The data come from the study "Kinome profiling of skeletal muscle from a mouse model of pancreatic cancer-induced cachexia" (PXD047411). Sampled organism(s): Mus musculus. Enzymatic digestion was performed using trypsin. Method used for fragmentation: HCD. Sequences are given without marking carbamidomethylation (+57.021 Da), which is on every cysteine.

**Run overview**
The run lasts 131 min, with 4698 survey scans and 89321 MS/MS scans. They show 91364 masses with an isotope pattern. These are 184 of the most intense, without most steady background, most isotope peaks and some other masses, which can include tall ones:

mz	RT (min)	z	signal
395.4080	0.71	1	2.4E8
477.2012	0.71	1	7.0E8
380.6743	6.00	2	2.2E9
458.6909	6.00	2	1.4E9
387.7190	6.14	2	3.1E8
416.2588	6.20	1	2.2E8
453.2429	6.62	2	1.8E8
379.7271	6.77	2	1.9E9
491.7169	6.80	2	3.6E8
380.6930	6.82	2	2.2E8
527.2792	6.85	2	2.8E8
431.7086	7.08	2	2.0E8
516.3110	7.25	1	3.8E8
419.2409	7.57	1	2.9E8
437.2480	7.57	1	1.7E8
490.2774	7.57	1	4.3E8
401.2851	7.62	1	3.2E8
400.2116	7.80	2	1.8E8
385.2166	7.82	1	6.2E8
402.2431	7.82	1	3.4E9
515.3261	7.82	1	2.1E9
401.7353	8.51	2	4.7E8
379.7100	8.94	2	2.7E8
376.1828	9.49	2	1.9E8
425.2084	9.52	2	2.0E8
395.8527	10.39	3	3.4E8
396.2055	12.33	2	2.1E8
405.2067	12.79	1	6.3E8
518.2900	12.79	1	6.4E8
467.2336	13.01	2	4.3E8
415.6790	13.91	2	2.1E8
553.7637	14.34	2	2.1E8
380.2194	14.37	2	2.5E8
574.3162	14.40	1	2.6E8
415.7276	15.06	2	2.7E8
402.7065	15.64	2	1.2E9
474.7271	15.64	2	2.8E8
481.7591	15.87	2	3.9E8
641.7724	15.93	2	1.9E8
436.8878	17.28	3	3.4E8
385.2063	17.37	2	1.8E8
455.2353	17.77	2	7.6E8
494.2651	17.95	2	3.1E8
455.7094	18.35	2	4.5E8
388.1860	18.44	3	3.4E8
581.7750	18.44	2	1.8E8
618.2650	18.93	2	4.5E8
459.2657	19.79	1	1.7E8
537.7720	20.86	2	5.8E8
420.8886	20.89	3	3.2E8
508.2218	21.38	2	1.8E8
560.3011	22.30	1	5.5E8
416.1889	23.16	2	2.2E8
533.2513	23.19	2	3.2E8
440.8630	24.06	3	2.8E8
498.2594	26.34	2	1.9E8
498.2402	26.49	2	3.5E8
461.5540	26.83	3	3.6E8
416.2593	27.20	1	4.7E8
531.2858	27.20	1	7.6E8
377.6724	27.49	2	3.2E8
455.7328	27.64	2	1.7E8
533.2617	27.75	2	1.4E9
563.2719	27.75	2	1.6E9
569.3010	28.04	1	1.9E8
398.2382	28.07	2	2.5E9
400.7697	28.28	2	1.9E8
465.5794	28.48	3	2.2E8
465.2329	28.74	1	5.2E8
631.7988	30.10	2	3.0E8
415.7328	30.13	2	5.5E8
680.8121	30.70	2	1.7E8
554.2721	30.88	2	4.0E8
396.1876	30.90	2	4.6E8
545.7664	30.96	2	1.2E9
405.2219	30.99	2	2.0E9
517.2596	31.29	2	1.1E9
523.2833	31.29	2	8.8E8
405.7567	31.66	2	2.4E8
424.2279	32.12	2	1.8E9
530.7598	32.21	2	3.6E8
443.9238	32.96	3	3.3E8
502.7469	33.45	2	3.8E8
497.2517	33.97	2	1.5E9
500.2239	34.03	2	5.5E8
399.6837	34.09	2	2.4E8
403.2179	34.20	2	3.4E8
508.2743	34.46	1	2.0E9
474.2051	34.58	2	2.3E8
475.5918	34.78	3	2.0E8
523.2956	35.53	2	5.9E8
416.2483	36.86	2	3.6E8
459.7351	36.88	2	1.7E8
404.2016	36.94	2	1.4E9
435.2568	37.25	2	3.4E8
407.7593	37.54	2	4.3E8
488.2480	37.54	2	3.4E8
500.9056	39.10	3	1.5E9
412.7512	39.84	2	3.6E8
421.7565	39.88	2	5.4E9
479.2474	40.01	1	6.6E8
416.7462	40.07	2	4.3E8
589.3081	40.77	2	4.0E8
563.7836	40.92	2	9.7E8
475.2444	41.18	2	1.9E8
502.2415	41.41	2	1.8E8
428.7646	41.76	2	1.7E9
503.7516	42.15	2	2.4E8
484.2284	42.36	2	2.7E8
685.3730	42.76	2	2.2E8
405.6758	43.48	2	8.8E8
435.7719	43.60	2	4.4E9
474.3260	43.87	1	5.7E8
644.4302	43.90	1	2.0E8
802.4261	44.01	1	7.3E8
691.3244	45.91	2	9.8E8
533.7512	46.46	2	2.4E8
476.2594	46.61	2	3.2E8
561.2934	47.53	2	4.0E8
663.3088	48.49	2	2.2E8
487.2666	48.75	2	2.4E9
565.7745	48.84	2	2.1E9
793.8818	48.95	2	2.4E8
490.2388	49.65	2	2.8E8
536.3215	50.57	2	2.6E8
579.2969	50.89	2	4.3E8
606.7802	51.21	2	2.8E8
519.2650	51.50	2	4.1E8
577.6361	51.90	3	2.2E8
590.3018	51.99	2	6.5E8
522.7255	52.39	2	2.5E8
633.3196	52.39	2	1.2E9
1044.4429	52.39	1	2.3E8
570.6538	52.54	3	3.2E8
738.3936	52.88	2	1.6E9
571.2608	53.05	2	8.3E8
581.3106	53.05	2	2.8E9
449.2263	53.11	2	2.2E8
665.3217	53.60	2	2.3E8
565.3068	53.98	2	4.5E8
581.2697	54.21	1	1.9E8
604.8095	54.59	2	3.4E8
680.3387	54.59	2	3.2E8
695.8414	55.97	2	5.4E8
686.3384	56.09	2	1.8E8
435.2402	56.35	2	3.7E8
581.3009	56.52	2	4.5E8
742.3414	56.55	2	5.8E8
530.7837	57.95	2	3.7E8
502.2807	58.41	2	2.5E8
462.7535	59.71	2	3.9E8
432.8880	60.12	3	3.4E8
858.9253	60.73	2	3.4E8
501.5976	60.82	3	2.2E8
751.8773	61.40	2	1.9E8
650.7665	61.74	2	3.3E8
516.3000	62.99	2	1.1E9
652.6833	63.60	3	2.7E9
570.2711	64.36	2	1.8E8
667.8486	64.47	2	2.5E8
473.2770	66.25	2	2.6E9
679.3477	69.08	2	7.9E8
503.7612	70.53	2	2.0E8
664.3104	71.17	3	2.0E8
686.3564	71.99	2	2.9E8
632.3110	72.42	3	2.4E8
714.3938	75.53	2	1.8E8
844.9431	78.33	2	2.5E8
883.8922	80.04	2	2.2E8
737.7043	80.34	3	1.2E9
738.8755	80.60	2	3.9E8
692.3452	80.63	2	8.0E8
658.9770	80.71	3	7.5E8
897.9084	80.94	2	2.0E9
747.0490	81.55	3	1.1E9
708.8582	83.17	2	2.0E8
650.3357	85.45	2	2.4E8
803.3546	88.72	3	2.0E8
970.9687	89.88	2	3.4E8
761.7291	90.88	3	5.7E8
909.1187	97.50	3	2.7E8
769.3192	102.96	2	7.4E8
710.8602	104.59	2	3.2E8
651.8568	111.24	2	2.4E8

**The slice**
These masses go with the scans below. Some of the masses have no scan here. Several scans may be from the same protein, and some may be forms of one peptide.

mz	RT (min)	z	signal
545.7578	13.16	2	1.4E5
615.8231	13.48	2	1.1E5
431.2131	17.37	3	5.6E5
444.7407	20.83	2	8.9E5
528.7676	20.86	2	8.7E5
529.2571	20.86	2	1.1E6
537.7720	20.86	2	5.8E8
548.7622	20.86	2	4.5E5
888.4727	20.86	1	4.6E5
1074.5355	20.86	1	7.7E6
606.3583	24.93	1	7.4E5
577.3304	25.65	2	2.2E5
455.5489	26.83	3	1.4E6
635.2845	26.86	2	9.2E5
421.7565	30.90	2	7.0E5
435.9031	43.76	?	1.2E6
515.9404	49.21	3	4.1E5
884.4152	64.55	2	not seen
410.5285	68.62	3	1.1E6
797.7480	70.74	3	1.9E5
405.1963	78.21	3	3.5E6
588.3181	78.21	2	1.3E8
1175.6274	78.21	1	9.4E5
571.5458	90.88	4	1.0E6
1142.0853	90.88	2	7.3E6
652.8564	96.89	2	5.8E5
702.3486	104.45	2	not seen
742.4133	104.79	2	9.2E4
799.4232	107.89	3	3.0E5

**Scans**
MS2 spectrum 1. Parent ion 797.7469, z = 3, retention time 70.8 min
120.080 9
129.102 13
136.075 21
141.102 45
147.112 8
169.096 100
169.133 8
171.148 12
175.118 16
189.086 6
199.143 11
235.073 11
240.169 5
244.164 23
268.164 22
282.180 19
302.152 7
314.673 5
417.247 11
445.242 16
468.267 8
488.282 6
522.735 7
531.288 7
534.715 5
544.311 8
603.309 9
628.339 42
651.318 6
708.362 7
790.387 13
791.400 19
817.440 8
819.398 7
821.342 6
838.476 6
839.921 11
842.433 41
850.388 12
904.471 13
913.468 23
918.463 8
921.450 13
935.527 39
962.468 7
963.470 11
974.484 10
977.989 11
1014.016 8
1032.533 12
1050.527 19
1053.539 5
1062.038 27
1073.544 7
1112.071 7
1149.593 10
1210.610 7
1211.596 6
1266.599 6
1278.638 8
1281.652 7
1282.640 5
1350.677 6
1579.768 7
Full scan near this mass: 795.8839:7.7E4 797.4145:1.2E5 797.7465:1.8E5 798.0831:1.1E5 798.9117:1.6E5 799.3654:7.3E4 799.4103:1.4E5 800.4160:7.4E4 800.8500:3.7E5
Putative peptide: APVPALYVTEAEVHAPASQSQPK isolated at M+1
Estimated probability: 99%
Protein: non-specific serine/threonine protein kinase (Obscn, E9QQ96)
Peak identities: y1-H2O 129.102 | Imm-Y 136.075 | a2 141.102 | y1 147.112 | b2 169.096 | a3 240.169 | y2 244.164 | b3 268.164 | internal PAL 282.180 | internal PALY 445.242 | internal PALYV 544.311 | y20 3+ 708.362 | y15 2+ 790.387 | y16 2+ 839.921 | y8 842.433 | y9 913.468 | y17 2+ 921.450 | y18 2+ 977.989 | y10 1050.527 | y20 2+ 1062.038 | y11 1149.593 | y12 1278.638 | y15 1579.768

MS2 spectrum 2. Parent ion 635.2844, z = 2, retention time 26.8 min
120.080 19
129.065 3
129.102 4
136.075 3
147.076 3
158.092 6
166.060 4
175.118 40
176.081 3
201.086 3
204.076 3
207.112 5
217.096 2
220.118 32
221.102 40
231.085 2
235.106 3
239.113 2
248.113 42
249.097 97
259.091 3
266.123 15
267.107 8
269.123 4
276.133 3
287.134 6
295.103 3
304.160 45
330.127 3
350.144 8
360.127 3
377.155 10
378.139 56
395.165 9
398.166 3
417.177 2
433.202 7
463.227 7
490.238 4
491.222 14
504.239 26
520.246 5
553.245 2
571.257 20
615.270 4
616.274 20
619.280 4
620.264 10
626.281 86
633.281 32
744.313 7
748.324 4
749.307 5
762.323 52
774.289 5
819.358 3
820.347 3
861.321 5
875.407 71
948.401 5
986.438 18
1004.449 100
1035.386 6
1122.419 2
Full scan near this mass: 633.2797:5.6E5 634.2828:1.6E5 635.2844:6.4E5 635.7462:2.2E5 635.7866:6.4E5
Putative peptide: QHELEEAEER
Estimated probability: 99%
Protein: Myosin-4 (Myh4, Q5SX39) (or a close relative)
Peak identities: y1-NH3 158.092 | y1 175.118 | internal EA 201.086 | internal HE-CO 239.113 | b2-H2O 248.113 | b2-NH3 249.097 | internal EE 259.091 | b2 266.123 | internal HE 267.107 | y2-NH3 287.134 | y2 304.160 | internal EEA 330.127 | b3-H2O 377.155 | b3-NH3 378.139 | b3 395.165 | y3 433.202 | b4-H2O 490.238 | b4-NH3 491.222 | y4 504.239 | y9 2+ 571.257 | y5-H2O 615.270 | b5-H2O 619.280 | b5-NH3 620.264 | p-H2O 2+ 626.281 | y5 633.281 | y6-H2O 744.313 | b6-H2O 748.324 | b6-NH3 749.307 | y6 762.323 | b7-H2O 819.358 | b7-NH3 820.347 | y7 875.407 | b8-H2O 948.401 | y8-H2O 986.438 | y8 1004.449

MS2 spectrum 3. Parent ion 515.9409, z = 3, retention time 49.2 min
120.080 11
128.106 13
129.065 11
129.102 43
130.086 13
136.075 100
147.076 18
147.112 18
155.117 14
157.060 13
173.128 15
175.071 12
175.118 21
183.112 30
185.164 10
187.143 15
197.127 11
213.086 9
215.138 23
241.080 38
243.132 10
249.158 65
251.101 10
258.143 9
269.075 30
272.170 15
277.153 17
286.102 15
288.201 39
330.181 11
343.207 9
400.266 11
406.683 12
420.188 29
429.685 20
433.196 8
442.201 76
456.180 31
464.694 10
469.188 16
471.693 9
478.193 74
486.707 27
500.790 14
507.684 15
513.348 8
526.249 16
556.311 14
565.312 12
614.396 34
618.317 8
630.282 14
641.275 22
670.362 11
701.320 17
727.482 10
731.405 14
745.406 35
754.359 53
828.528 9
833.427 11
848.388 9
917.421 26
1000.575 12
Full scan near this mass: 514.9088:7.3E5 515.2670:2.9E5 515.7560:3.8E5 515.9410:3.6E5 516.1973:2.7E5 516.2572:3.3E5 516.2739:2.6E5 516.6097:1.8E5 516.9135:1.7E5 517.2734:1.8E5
Putative peptide: SSELEGDTITLKPR
Estimated probability: 99%
Protein: Serine/threonine-protein kinase MARK2 (Mark2, Q05512)
Peak identities: a2 147.076 | b2-H2O 157.060 | b2 175.071 | y1 175.118 | y2 272.170 | b3-H2O 286.102 | y3 400.266 | y9 2+ 500.790 | y4 513.348 | y10-H2O 2+ 556.311 | y10 2+ 565.312 | y5 614.396 | y6 727.482 | y7 828.528 | y9 1000.575

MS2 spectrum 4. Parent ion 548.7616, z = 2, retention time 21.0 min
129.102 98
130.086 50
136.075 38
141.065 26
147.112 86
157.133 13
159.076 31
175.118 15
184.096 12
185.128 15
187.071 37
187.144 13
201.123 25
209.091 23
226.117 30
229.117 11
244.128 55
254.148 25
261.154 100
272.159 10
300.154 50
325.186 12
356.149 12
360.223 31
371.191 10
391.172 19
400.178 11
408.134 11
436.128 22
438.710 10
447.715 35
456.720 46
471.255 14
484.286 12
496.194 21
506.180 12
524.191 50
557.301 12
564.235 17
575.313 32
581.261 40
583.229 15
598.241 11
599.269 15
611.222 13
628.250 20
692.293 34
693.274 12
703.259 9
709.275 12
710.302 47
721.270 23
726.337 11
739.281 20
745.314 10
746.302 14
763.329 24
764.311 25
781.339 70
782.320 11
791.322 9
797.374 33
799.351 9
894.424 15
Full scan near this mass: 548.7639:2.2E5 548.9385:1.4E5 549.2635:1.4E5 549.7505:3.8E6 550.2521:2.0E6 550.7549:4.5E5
Putative peptide: ADIAESQVNK + a sodium ion in place of a proton (+21.982 Da) (site open)
Estimated probability: 90%
Protein: Myosin-4 (Myh4, Q5SX39) (or a close relative)
Peak identities: y1-H2O 129.102 | y1-NH3 130.086 | y1 147.112 | a2 159.076 | b2 187.071 | y2-NH3 244.128 | y2 261.154 | a3 272.159 | b3 300.154 | y3 360.223 | b4 371.191 | y4-NH3 471.255 | y5-H2O 557.301 | y5 575.313 | y6 726.337 | y7 797.374

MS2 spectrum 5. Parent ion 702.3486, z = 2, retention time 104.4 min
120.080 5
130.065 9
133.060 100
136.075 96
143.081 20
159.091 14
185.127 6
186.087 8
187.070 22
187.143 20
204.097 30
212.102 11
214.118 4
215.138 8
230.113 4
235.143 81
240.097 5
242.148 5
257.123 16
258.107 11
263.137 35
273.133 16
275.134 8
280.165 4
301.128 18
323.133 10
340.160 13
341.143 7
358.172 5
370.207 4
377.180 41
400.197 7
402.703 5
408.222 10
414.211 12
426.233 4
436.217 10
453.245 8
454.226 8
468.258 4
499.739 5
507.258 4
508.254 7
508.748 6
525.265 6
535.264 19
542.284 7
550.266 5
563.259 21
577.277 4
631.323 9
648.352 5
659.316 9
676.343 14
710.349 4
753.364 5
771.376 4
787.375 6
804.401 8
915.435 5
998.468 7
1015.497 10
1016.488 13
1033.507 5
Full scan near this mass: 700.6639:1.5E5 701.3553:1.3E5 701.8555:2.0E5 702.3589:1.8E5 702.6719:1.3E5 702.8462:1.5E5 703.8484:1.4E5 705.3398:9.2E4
Putative peptide: YVNWIQQ[-17.0265]TIAAN
Estimated probability: 70%
Protein: Trypsin (P00761, Sus scrofa), a common contaminant, if the peptide is right
Peak identities: y1 133.060 | Imm-Y 136.075 | internal AA 143.081 | Imm-W 159.091 | internal IA 185.127 | y2-H2O 186.087 | y2-NH3 187.070 | internal TI-CO 187.143 | y2 204.097 | internal QQ[-17.0265]-CO 212.102 | internal VN 214.118 | internal TI 215.138 | a2 235.143 | internal QQ[-17.0265] 240.097 | internal IQ 242.148 | y3-H2O 257.123 | y3-NH3 258.107 | b2 263.137 | internal NW-CO 273.133 | y3 275.134 | internal NW 301.128 | internal QQ[-17.0265]T-H2O 323.133 | internal QQ[-17.0265]T 341.143 | y4-H2O 370.207 | b3 377.180 | internal VNW 400.197 | internal NWI 414.211 | internal IQQ[-17.0265]T 454.226 | a4 535.264 | b4 563.259 | a5 648.352 | b5-NH3 659.316 | b5 676.343 | y7-H2O 710.349 | b6-NH3 787.375 | b6 804.401 | b7 915.435 | b8-H2O 998.468 | b8 1016.488

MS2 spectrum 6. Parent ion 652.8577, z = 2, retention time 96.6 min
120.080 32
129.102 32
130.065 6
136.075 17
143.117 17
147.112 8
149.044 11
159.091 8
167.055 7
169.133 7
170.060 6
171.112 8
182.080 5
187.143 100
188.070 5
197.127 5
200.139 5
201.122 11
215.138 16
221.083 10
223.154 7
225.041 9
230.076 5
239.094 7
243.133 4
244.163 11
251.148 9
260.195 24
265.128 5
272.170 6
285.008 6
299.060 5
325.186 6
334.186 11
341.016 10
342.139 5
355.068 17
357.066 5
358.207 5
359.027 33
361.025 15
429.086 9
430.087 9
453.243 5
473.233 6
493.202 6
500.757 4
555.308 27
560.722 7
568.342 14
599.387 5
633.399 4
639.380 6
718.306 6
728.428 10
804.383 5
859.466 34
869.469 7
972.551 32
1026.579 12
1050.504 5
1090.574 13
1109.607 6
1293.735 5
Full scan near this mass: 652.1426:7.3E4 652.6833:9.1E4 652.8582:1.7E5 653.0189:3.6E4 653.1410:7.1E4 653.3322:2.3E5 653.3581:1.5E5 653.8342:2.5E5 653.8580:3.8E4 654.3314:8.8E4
Putative peptide: TLDNDIM[+15.9949]LIKL
Estimated probability: 45%
Protein: Trypsin (P00761, Sus scrofa), a common contaminant, if the peptide is right
Peak identities: a2 187.143 | b2-H2O 197.127 | b2 215.138 | y2 260.195 | y5 633.399 | y9-CH4SO 1026.579 | y9 1090.574

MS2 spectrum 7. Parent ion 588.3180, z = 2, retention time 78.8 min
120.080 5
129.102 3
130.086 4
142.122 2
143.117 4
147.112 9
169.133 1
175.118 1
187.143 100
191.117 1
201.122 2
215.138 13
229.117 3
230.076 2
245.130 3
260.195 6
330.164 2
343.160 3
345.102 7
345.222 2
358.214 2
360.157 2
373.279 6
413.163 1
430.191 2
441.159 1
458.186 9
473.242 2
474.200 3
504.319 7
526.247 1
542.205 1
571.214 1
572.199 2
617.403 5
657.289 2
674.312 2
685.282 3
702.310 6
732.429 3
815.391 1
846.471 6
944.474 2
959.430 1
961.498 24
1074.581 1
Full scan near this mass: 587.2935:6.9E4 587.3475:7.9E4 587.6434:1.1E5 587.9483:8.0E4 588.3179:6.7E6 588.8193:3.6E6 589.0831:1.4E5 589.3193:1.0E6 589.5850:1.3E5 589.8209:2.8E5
Putative peptide: TLDNDIMLIK
Estimated probability: 99%
Protein: Trypsin (P00761, Sus scrofa), a common contaminant
Peak identities: y1-H2O 129.102 | y1-NH3 130.086 | y1 147.112 | a2 187.143 | internal LD-CO 201.122 | b2 215.138 | internal LD 229.117 | internal DN 230.076 | internal IM 245.130 | y2 260.195 | b3 330.164 | internal LDN 343.160 | internal DND 345.102 | internal IML 358.214 | internal DIM 360.157 | y3 373.279 | internal LDND 458.186 | internal DIML 473.242 | internal NDIM 474.200 | y4 504.319 | b5-NH3 542.205 | y5 617.403 | y6 732.429 | y7 846.471 | y8-NH3 944.474 | y8 961.498 | y9 1074.581

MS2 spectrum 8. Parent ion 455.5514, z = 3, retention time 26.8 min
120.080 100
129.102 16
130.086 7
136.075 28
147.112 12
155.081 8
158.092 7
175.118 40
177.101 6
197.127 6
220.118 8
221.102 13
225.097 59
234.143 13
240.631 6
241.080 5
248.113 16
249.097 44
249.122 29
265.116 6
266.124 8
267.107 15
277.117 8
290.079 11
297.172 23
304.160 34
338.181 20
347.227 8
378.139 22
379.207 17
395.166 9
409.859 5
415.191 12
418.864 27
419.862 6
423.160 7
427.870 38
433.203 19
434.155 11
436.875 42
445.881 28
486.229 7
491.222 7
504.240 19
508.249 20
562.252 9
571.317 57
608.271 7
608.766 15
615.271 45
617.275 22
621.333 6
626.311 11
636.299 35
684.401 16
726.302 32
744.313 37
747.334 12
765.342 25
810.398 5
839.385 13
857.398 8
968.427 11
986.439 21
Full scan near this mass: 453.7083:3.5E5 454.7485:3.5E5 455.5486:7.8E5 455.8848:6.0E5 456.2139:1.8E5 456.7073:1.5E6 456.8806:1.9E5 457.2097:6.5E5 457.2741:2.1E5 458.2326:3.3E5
Putative peptide: IQHELEE[-18.0106]AEER
Estimated probability: 45%
Not ruled out: LQHELEE[-18.0106]AEER, 45%
The I/L forms fit the peaks equally well.
Protein: Myosin-4 (Myh4, Q5SX39) (or a close relative)
Peak identities for the first candidate: y1-NH3 158.092 | y1 175.118 | y2 304.160 | b3 379.207 | internal QHE 395.166 | y3-H2O 415.191 | y3 433.203 | y4-H2O 486.229 | b4-NH3 491.222 | y4 504.240 | b4 508.249 | y9 2+ 562.252 | y5 615.271 | y10-H2O 2+ 617.275 | b5 621.333 | y6-H2O 726.302 | y6 744.313 | y7-H2O 839.385 | y7 857.398 | y8-H2O 968.427 | y8 986.439

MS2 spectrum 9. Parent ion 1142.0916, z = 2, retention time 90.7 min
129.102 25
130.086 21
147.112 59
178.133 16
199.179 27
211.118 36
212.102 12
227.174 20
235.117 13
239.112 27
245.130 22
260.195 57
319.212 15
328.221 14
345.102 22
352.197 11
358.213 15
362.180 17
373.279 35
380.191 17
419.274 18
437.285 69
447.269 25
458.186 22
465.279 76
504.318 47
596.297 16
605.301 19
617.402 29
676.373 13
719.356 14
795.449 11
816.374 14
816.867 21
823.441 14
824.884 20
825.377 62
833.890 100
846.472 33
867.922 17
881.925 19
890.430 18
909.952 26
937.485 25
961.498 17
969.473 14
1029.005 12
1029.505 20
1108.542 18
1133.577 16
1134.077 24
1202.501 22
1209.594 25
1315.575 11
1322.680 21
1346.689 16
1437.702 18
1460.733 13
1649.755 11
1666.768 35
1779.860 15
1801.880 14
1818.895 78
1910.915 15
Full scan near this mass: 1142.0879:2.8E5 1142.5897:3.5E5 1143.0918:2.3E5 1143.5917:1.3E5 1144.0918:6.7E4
Compared with scan 7, the neutral mass is about 1107.55 Da heavier. Recurring here: that scan's y1, y2, y3, y4, y5, y7 and y8. Moved by the same mass: scan 7's b2 to 1322.680 (b12 here), b3 to 1437.702 (b13 here).
Putative peptide: IITHPNFNGNTLDNDIMLIK
Estimated probability: 99%
Protein: Trypsin (P00761, Sus scrofa), a common contaminant
Peak identities: y1-H2O 129.102 | y1-NH3 130.086 | y1 147.112 | a2 199.179 | internal TH-CO 211.118 | internal PN 212.102 | b2 227.174 | internal HP 235.117 | internal TH 239.112 | internal IM 245.130 | y2 260.195 | b3 328.221 | internal DND 345.102 | internal ITH 352.197 | internal IML 358.213 | y3 373.279 | a4 437.285 | b4-H2O 447.269 | internal LDND 458.186 | b4 465.279 | y4 504.318 | b11-H2O 2+ 596.297 | b11 2+ 605.301 | y5 617.402 | b6 676.373 | b13 2+ 719.356 | a7 795.449 | b7 823.441 | b15-H2O 2+ 824.884 | b15-NH3 2+ 825.377 | b15 2+ 833.890 | y7 846.472 | b16-NH3 2+ 881.925 | b16 2+ 890.430 | y16 2+ 909.952 | b8 937.485 | y8 961.498 | y17-H2O 2+ 969.473 | y18 2+ 1029.005 | y18 2+ iso1 1029.505 | b10 1108.542 | p-NH3 2+ 1133.577 | p-NH3 2+ iso1 1134.077 | b11 1209.594 | b12 1322.680 | y12 1346.689 | b13 1437.702 | y13 1460.733 | b15-NH3 1649.755 | b15 1666.768 | b16 1779.860 | y16-NH3 1801.880 | y16 1818.895

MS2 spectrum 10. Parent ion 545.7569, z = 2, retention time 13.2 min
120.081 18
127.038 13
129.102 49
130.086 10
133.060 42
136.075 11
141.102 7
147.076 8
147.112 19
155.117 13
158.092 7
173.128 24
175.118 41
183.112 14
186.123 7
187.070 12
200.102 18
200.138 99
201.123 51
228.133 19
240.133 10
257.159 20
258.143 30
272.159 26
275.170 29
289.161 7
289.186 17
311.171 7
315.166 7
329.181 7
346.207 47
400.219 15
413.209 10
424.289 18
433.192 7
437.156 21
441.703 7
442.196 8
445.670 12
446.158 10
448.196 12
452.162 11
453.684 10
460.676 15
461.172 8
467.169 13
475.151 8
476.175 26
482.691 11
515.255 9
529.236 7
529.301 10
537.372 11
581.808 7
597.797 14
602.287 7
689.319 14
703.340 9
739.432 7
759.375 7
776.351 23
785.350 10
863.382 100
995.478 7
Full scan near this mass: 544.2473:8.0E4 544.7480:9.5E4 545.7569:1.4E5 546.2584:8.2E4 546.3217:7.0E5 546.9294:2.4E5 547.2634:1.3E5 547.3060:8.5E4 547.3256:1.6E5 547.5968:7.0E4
Putative peptide: NISSSSGAPDR
Estimated probability: 99%
Protein: Serine/threonine-protein kinase MARK2 (Mark2, Q05512)
Peak identities: y1-NH3 158.092 | y1 175.118 | a2 200.138 | b2 228.133 | b3 315.166 | y5 515.255 | y6 602.287 | y7 689.319 | y8 776.351 | y9 863.382

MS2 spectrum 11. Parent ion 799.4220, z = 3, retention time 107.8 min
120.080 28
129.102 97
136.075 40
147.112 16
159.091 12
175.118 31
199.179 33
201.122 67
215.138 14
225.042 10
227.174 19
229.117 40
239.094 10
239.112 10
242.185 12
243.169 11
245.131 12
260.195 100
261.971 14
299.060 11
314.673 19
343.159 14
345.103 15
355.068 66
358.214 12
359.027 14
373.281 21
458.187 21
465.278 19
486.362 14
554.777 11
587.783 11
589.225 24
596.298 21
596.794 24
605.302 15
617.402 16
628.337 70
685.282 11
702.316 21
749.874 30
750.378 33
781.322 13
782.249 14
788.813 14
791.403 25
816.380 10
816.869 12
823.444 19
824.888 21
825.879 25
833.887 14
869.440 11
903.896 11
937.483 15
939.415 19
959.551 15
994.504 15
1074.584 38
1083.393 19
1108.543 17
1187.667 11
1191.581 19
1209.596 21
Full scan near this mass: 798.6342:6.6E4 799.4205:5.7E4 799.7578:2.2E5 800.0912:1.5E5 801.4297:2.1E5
Relative to scan 9, this peptide measures about 113.08 Da heavier. Shared peaks include that scan's b2, b4, b7, b8, b10, b11, b11 2+ and b15 2+. Moved by the same mass: that scan's y1 to 260.195 (y2 here), y2 to 373.281 (y3 here), y3 to 486.362 (y4 here), y4 to 617.402 (y5 here), y7 to 959.551 (y8 here).
Putative peptide: IITHPNFNGNTLDNDIMLIKL
Estimated probability: 99%
Protein: Trypsin (P00761, Sus scrofa), a common contaminant
Peak identities: Imm-F 120.080 | a2 199.179 | b2 227.174 | y2-H2O 242.185 | y2-NH3 243.169 | y2 260.195 | internal LDN 343.159 | internal DND 345.103 | internal IML 358.214 | y3 373.281 | internal LDND 458.187 | b4 465.278 | y4 486.362 | b10 2+ 554.777 | b11-H2O 2+ 596.298 | b11-NH3 2+ 596.794 | b11 2+ 605.302 | y5 617.402 | b7 823.444 | b15-H2O 2+ 824.888 | b15 2+ 833.887 | b8 937.483 | y8 959.551 | b9 994.504 | y9 1074.584 | b10 1108.543 | y10 1187.667 | b11-H2O 1191.581 | b11 1209.596

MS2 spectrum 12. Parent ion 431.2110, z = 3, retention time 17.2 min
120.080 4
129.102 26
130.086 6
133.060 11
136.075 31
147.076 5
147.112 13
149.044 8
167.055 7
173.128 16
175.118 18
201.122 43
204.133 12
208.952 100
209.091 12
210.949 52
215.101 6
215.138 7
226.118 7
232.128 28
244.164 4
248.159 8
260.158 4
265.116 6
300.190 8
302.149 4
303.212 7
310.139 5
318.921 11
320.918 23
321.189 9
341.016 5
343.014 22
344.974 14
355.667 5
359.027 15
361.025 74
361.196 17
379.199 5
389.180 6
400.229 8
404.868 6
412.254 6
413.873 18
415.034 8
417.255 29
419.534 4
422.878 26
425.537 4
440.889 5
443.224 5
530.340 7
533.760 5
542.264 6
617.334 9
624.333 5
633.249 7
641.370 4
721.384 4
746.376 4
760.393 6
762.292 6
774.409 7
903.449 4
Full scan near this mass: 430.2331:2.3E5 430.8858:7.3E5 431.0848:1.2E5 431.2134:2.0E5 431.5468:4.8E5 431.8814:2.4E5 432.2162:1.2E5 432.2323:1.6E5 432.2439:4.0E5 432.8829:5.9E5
Putative peptide: MKEEEQAGKNK
Estimated probability: 45%
Protein: RWD domain-containing protein 1 (Rwdd1, Q9CQK7), if the peptide is right
Peak identities: y1-H2O 129.102 | y1-NH3 130.086 | y1 147.112 | a3 361.196 | y7-NH3 2+ 379.199 | b3 389.180 | p-NH3 3+ 425.537 | y8-H2O 2+ 443.224 | y7 774.409 | y8 903.449

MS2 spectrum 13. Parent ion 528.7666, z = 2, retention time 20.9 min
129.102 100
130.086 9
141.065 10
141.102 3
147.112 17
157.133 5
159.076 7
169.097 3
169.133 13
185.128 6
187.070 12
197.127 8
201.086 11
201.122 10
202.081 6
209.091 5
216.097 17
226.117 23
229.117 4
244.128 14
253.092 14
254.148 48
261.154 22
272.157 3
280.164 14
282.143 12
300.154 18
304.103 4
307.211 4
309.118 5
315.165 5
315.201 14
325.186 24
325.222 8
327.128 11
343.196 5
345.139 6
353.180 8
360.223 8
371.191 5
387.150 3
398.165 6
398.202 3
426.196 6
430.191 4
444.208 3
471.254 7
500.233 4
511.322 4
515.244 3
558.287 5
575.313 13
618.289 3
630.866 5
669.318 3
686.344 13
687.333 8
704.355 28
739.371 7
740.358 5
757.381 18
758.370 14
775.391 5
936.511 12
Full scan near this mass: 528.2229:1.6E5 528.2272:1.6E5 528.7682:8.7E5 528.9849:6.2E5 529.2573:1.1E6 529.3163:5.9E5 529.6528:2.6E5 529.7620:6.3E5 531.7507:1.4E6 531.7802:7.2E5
Against scan 4, this peptide measures about 39.99 Da lighter. Shared peaks include that scan's b2, b3, b4, y1, y2, y3 and y5. Shifted by that mass: scan 4's y6 to 686.344, y7 to 757.381.
Putative peptide: ADIAE[-18.0106]SQVNK
Estimated probability: 80%
Protein: Myosin-4 (Myh4, Q5SX39) (or a close relative), if the peptide is right
Peak identities: y1-H2O 129.102 | y1-NH3 130.086 | y1 147.112 | a2 159.076 | b2 187.070 | y2-NH3 244.128 | y2 261.154 | a3 272.157 | b3-H2O 282.143 | b3 300.154 | internal E[-18.0106]SQ-H2O 309.118 | internal SQV 315.165 | internal E[-18.0106]SQ 327.128 | y3-NH3 343.196 | b4-H2O 353.180 | y3 360.223 | b4 371.191 | internal AE[-18.0106]SQ 398.165 | internal E[-18.0106]SQV 426.196 | y4-NH3 471.254 | y5-NH3 558.287 | y5 575.313 | y6-NH3 669.318 | y6 686.344 | y7-H2O 739.371 | y7-NH3 740.358 | y7 757.381

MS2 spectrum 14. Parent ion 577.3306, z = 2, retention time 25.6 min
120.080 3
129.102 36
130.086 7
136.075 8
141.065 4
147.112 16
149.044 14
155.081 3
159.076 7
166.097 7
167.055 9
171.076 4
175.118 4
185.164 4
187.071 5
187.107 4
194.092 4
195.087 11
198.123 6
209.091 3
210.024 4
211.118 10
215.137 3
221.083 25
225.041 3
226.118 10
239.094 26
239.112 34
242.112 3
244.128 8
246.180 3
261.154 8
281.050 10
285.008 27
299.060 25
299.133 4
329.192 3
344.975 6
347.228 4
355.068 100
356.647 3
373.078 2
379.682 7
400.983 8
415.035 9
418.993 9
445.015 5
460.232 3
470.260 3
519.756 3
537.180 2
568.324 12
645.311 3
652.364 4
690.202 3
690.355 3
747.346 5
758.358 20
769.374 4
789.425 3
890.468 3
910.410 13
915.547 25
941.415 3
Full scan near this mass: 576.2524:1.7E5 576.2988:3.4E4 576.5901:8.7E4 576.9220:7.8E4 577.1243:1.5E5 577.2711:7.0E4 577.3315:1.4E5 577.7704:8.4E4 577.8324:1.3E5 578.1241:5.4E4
Putative peptide: HTPTGTLVTVK
Estimated probability: 90%
Protein: STE20-related kinase adapter protein beta (Stradb, Q8K4T3)
Peak identities: y1-H2O 129.102 | y1-NH3 130.086 | y1 147.112 | a2 211.118 | b2 239.112 | y2 246.180 | y3 347.228 | p-H2O 2+ 568.324 | b7-H2O 690.355 | b8-H2O 789.425 | b9-H2O 890.468 | y9 915.547

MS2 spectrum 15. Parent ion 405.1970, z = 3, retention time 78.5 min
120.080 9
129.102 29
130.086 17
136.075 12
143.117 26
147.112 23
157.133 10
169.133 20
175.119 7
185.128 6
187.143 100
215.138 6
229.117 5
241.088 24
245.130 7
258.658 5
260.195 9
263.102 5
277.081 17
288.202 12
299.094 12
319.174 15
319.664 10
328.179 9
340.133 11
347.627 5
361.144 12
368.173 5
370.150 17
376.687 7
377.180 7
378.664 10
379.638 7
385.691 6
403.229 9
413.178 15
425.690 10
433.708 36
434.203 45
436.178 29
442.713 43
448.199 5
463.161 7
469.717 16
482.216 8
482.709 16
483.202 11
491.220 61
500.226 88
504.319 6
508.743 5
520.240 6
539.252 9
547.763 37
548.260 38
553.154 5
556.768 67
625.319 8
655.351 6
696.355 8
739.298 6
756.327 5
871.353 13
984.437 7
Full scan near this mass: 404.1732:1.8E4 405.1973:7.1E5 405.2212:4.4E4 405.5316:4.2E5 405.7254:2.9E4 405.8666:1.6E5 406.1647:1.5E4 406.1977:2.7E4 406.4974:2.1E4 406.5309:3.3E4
Putative peptide: no reliable match

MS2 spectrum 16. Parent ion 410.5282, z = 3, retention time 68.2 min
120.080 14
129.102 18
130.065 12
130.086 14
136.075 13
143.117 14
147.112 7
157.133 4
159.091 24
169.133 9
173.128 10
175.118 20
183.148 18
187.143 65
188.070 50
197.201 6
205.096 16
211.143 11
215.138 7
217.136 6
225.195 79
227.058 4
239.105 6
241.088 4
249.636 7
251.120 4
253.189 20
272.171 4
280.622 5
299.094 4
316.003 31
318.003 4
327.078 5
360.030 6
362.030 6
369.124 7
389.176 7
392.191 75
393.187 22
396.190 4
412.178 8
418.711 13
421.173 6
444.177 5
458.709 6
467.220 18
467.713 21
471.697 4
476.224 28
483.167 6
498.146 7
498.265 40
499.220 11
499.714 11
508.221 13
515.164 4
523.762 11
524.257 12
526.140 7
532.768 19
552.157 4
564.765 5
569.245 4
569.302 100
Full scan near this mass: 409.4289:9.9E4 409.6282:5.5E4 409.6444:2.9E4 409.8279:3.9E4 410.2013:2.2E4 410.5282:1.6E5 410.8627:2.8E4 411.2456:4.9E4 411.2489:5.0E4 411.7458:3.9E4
Putative peptide: none found

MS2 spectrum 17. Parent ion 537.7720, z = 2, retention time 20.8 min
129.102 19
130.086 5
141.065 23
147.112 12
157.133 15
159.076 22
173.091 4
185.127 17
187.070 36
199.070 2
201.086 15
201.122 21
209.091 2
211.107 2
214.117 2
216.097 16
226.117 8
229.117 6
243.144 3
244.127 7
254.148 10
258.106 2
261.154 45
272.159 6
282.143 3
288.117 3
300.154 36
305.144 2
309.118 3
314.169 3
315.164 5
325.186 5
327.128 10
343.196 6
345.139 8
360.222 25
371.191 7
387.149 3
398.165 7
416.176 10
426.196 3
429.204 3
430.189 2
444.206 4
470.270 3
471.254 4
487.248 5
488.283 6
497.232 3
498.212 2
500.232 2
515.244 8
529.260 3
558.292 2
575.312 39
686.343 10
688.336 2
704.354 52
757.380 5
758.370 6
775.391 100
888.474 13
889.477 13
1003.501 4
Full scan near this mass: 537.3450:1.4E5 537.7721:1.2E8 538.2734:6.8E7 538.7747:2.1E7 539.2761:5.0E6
Against scan 4, this peptide measures about 21.98 Da lighter. The peaks in common include that scan's b2, b3, b4, y1, y2, y3 and y5. Shifted by that mass: that scan's y6 to 704.354, y7 to 775.391.
Putative peptide: ADIAESQVNK
Estimated probability: 99%
Protein: Myosin-4 (Myh4, Q5SX39) (or a close relative)
Peak identities: y1-H2O 129.102 | y1-NH3 130.086 | y1 147.112 | internal IA-CO 157.133 | a2 159.076 | internal AE-CO 173.091 | internal IA 185.127 | b2 187.070 | internal AE 201.086 | internal DI-CO 201.122 | internal VN 214.117 | internal SQ 216.097 | internal DI 229.117 | y2-H2O 243.144 | y2-NH3 244.127 | y2 261.154 | a3 272.159 | b3-H2O 282.143 | internal AES 288.117 | b3 300.154 | internal IAE 314.169 | internal SQV 315.164 | internal ESQ-H2O 327.128 | y3-NH3 343.196 | internal ESQ 345.139 | y3 360.222 | b4 371.191 | internal AESQ 416.176 | internal SQVN 429.204 | internal ESQV 444.206 | y4-H2O 470.270 | y4-NH3 471.254 | y4 488.283 | b5 500.232 | p-NH3 2+ 529.260 | y5 575.312 | y6-H2O 686.343 | y6 704.354 | y7-H2O 757.380 | y7-NH3 758.370 | y7 775.391 | y8 888.474 | y8 iso1 889.477 | y9 1003.501

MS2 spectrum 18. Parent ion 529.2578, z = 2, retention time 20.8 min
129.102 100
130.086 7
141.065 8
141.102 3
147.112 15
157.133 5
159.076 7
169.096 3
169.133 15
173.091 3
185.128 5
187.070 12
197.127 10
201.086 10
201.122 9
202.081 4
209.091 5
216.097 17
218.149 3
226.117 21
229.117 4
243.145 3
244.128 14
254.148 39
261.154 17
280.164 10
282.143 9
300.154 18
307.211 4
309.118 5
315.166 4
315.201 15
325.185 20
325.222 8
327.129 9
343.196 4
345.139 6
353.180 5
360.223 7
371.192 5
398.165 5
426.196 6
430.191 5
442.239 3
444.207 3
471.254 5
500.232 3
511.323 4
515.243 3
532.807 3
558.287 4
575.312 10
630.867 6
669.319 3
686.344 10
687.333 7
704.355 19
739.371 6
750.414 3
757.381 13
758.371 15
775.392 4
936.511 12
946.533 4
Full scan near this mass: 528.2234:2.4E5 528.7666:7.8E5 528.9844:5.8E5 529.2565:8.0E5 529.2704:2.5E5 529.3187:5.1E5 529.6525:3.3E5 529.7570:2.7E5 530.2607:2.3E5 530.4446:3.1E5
Relative to scan 17, this peptide measures about 17.03 Da lighter. The peaks in common include scan 17's b2, b3, b4, b5, y1, y2 and y3. Shifted by that mass: scan 17's y4 to 471.254, y5 to 558.287, y6 to 687.333, y7 to 758.371.
Putative peptide: ADIAESQ[-17.0265]VNK
Estimated probability: 70%
Protein: Myosin-4 (Myh4, Q5SX39) (or a close relative), if the peptide is right
Peak identities: y1-H2O 129.102 | y1-NH3 130.086 | y1 147.112 | a2 159.076 | b2 187.070 | y2-H2O 243.145 | y2-NH3 244.128 | y2 261.154 | b3-H2O 282.143 | b3 300.154 | y3-NH3 343.196 | b4-H2O 353.180 | y3 360.223 | b4 371.192 | y4 471.254 | b5 500.232 | y5 558.287 | y6-H2O 669.319 | y6 687.333 | y7 758.371

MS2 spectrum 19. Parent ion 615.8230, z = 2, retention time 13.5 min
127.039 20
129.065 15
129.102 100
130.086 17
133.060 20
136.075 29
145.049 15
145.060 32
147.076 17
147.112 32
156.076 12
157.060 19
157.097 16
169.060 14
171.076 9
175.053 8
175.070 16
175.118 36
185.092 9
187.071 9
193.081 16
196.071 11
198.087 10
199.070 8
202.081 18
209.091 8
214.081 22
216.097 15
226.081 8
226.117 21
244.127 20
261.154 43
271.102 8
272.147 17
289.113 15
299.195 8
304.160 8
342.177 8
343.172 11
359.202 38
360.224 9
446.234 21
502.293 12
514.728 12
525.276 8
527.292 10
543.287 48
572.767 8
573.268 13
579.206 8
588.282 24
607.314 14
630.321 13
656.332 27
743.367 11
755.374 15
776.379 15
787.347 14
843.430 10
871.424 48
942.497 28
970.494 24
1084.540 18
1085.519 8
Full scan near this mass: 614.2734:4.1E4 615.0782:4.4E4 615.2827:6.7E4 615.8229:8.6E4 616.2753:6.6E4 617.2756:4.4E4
Relative to scan 17, the neutral mass is about 156.10 Da heavier. The peaks in common include that scan's y1, y2 and y3. Shifted by that mass: that scan's b2 to 343.172 (b3 here), b4 to 527.292 (b5 here), b5 to 656.332 (b6 here).
Putative peptide: RADIAESQVNK
Estimated probability: 99%
Protein: Myosin-4 (Myh4, Q5SX39) (or a close relative)
Peak identities: y1-H2O 129.102 | y1-NH3 130.086 | y1 147.112 | y2-NH3 244.127 | y2 261.154 | internal QVN 342.177 | b3 343.172 | y3 360.224 | b5 527.292 | p-NH3 2+ 607.314 | b6 656.332 | b7 743.367 | a8 843.430 | b8 871.424 | a9 942.497 | b9 970.494 | b10 1084.540

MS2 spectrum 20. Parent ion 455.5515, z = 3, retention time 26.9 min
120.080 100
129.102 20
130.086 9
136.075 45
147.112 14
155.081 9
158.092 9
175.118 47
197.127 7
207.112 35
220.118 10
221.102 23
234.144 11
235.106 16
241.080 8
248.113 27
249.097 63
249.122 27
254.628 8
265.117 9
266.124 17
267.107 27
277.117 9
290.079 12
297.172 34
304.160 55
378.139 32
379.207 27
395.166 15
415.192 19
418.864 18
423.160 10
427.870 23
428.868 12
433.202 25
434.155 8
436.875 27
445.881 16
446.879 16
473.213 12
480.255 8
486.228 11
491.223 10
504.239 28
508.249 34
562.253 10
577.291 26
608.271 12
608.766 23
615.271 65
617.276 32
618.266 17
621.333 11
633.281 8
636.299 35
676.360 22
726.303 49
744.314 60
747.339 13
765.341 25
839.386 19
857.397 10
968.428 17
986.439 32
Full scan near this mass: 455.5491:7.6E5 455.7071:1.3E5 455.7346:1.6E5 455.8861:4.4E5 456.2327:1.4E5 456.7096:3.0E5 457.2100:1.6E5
Putative peptide: no reliable match

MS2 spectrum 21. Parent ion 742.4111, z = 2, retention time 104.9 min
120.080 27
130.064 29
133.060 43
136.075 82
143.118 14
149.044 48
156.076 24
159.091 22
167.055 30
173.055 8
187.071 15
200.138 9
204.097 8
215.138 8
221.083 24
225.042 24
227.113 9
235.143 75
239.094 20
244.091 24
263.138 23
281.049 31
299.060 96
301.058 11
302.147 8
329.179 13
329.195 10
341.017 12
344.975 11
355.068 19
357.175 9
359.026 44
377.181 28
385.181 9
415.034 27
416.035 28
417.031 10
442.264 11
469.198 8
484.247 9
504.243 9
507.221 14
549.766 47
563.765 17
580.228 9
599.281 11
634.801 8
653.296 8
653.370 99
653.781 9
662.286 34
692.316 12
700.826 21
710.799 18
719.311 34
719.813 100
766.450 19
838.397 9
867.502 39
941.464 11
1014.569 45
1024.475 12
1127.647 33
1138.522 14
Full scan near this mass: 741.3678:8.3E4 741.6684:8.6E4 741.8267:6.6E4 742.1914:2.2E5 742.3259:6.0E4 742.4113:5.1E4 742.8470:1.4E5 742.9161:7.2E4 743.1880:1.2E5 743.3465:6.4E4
Putative peptide: GEGILFTLPGGIPGR
Estimated probability: 99%
Protein: non-specific serine/threonine protein kinase (Obscn, E9QQ96)
Peak identities: Imm-F 120.080 | b2 187.071 | b3 244.091 | a4 329.179 | y3 329.195 | b4 357.175 | y7 653.370 | y8 766.450 | y9 867.502 | y10 1014.569 | y11 1127.647

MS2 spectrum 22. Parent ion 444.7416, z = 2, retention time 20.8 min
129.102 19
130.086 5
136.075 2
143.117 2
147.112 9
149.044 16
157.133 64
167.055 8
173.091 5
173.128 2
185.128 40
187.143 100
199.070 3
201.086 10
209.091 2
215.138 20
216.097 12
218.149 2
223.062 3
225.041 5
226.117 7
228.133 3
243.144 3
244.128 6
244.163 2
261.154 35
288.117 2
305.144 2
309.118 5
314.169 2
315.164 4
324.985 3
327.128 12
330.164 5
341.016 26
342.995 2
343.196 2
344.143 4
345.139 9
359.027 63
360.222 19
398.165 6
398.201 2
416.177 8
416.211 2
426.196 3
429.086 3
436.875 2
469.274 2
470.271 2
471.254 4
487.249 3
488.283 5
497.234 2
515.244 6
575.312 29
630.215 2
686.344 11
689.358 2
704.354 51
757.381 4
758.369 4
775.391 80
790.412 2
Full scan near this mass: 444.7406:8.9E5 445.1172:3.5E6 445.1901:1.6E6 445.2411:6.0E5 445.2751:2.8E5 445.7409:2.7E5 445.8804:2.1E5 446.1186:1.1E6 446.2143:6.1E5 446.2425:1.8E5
Against scan 17, the neutral mass is about 186.06 Da lighter. The two peak together, so the shorter may have broken off the longer in the ion source. Recurring here: scan 17's y1, y2, y3, y4, y5, y6 and y7. Shifted by that mass: that scan's b4 to 185.128 (b2 here), b5 to 314.169 (b3 here).
Putative peptide: IAESQVNK
Estimated probability: 99%
Protein: Myosin-4 (Myh4, Q5SX39) (or a close relative)
Peak identities: y1-H2O 129.102 | y1-NH3 130.086 | y1 147.112 | a2 157.133 | internal AE-CO 173.091 | b2 185.128 | internal AE 201.086 | internal SQ 216.097 | internal QV 228.133 | y2-H2O 243.144 | y2-NH3 244.128 | y2 261.154 | internal AES 288.117 | b3 314.169 | internal SQV 315.164 | internal ESQ-H2O 327.128 | y3-NH3 343.196 | internal ESQ 345.139 | y3 360.222 | internal AESQ 416.177 | y4-H2O 470.271 | y4-NH3 471.254 | y4 488.283 | y5 575.312 | y6-H2O 686.344 | y6 704.354 | y7-H2O 757.381 | y7-NH3 758.369 | y7 775.391

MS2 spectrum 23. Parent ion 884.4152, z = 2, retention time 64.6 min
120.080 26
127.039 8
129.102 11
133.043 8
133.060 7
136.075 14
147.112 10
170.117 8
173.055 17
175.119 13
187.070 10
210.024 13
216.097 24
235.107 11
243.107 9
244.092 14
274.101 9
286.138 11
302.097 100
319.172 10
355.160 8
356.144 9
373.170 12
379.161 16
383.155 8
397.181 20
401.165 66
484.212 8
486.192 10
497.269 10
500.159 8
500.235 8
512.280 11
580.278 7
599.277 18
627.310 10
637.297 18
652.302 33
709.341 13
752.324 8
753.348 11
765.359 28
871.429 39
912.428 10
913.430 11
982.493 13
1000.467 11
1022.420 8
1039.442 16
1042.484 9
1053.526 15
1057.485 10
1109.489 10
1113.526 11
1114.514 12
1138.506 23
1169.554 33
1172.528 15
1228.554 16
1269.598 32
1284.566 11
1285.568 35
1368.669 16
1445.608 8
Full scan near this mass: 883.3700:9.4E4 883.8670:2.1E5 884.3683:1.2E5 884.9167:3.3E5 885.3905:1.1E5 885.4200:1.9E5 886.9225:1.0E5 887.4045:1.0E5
Putative peptide: DQQNLPYGVTPASPSGH
Estimated probability: 90%
Protein: Serine/threonine-protein kinase MARK2 (Mark2, Q05512)
Peak identities: Imm-Y 136.075 | a2 216.097 | b2 244.092 | y4 397.181 | y5 484.212 | b4 486.192 | b5 599.277 | y7 652.302 | y8 753.348 | y12 1169.554

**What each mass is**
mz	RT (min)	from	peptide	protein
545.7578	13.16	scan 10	NISSSSGAPDR	Mark2
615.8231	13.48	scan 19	RADIAESQVNK	Myh4 (or a close relative)
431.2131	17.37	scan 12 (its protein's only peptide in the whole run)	MKEEEQAGKNK (only a guess)	Rwdd1, if the peptide is right (rests on one peptide)
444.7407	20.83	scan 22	IAESQVNK	Myh4 (or a close relative)
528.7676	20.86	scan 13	ADIAE[-18.0106]SQVNK (uncertain)	Myh4 (or a close relative), if the peptide is right
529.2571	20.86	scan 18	ADIAESQ[-17.0265]VNK (uncertain)	Myh4 (or a close relative), if the peptide is right
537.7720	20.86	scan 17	ADIAESQVNK	Myh4 (or a close relative)
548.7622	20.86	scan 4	ADIAESQVNK and a sodium ion in place of a proton (+21.982 Da), position not fixed by the fragments	Myh4 (or a close relative)
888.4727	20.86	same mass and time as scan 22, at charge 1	IAESQVNK	Myh4 (or a close relative)
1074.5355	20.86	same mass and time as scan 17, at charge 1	ADIAESQVNK	Myh4 (or a close relative)
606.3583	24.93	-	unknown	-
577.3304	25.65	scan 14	HTPTGTLVTVK	Stradb
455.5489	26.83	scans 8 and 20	IQHELEE[-18.0106]AEER (I or L uncertain)	Myh4 (or a close relative)
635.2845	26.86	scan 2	QHELEEAEER	Myh4 (or a close relative)
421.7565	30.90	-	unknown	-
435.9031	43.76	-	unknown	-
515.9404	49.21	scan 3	SSELEGDTITLKPR	Mark2
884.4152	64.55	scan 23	DQQNLPYGVTPASPSGH	Mark2
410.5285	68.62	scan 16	unknown	-
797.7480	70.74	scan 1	APVPALYVTEAEVHAPASQSQPK isolated at M+1	Obscn
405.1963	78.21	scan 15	unknown	-
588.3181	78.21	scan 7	TLDNDIMLIK	Trypsin (P00761) of Sus scrofa, a contaminant
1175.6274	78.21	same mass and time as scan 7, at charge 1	TLDNDIMLIK	Trypsin (P00761) of Sus scrofa, a contaminant
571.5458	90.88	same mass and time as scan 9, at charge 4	IITHPNFNGNTLDNDIMLIK	Trypsin (P00761) of Sus scrofa, a contaminant
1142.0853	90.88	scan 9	IITHPNFNGNTLDNDIMLIK	Trypsin (P00761) of Sus scrofa, a contaminant
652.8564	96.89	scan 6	TLDNDIM[+15.9949]LIKL (only a guess)	Trypsin (P00761) of Sus scrofa, a contaminant, if the peptide is right
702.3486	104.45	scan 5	YVNWIQQ[-17.0265]TIAAN (uncertain)	Trypsin (P00761) of Sus scrofa, a contaminant, if the peptide is right
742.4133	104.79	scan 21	GEGILFTLPGGIPGR	Obscn
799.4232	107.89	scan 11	IITHPNFNGNTLDNDIMLIKL	Trypsin (P00761) of Sus scrofa, a contaminant

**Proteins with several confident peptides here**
- Scans 1 and 21: 2 peptides of non-specific serine/threonine protein kinase (Obscn, E9QQ96). These scans cover residues 7180-7202 and 7232-7246 of its 7496 residues.
- Scans 2, 4, 8, 17, 19 and 22: 5 peptides of Myosin-4 (Myh4, Q5SX39). These scans cover residues 1903-1923 of its 1939 residues. Each could also come from a close relative. Scans 13 and 18 may belong here too.
- Scans 3, 10 and 23: 3 peptides of Serine/threonine-protein kinase MARK2 (Mark2, Q05512). These scans cover residues 365-378, 571-581 and 604-620 of its 776 residues.
- Scans 7, 9 and 11: 3 peptides of Trypsin (P00761, Sus scrofa), a common contaminant. These scans cover residues 78-98 of its 231 residues. Scans 5 and 6 may belong here too.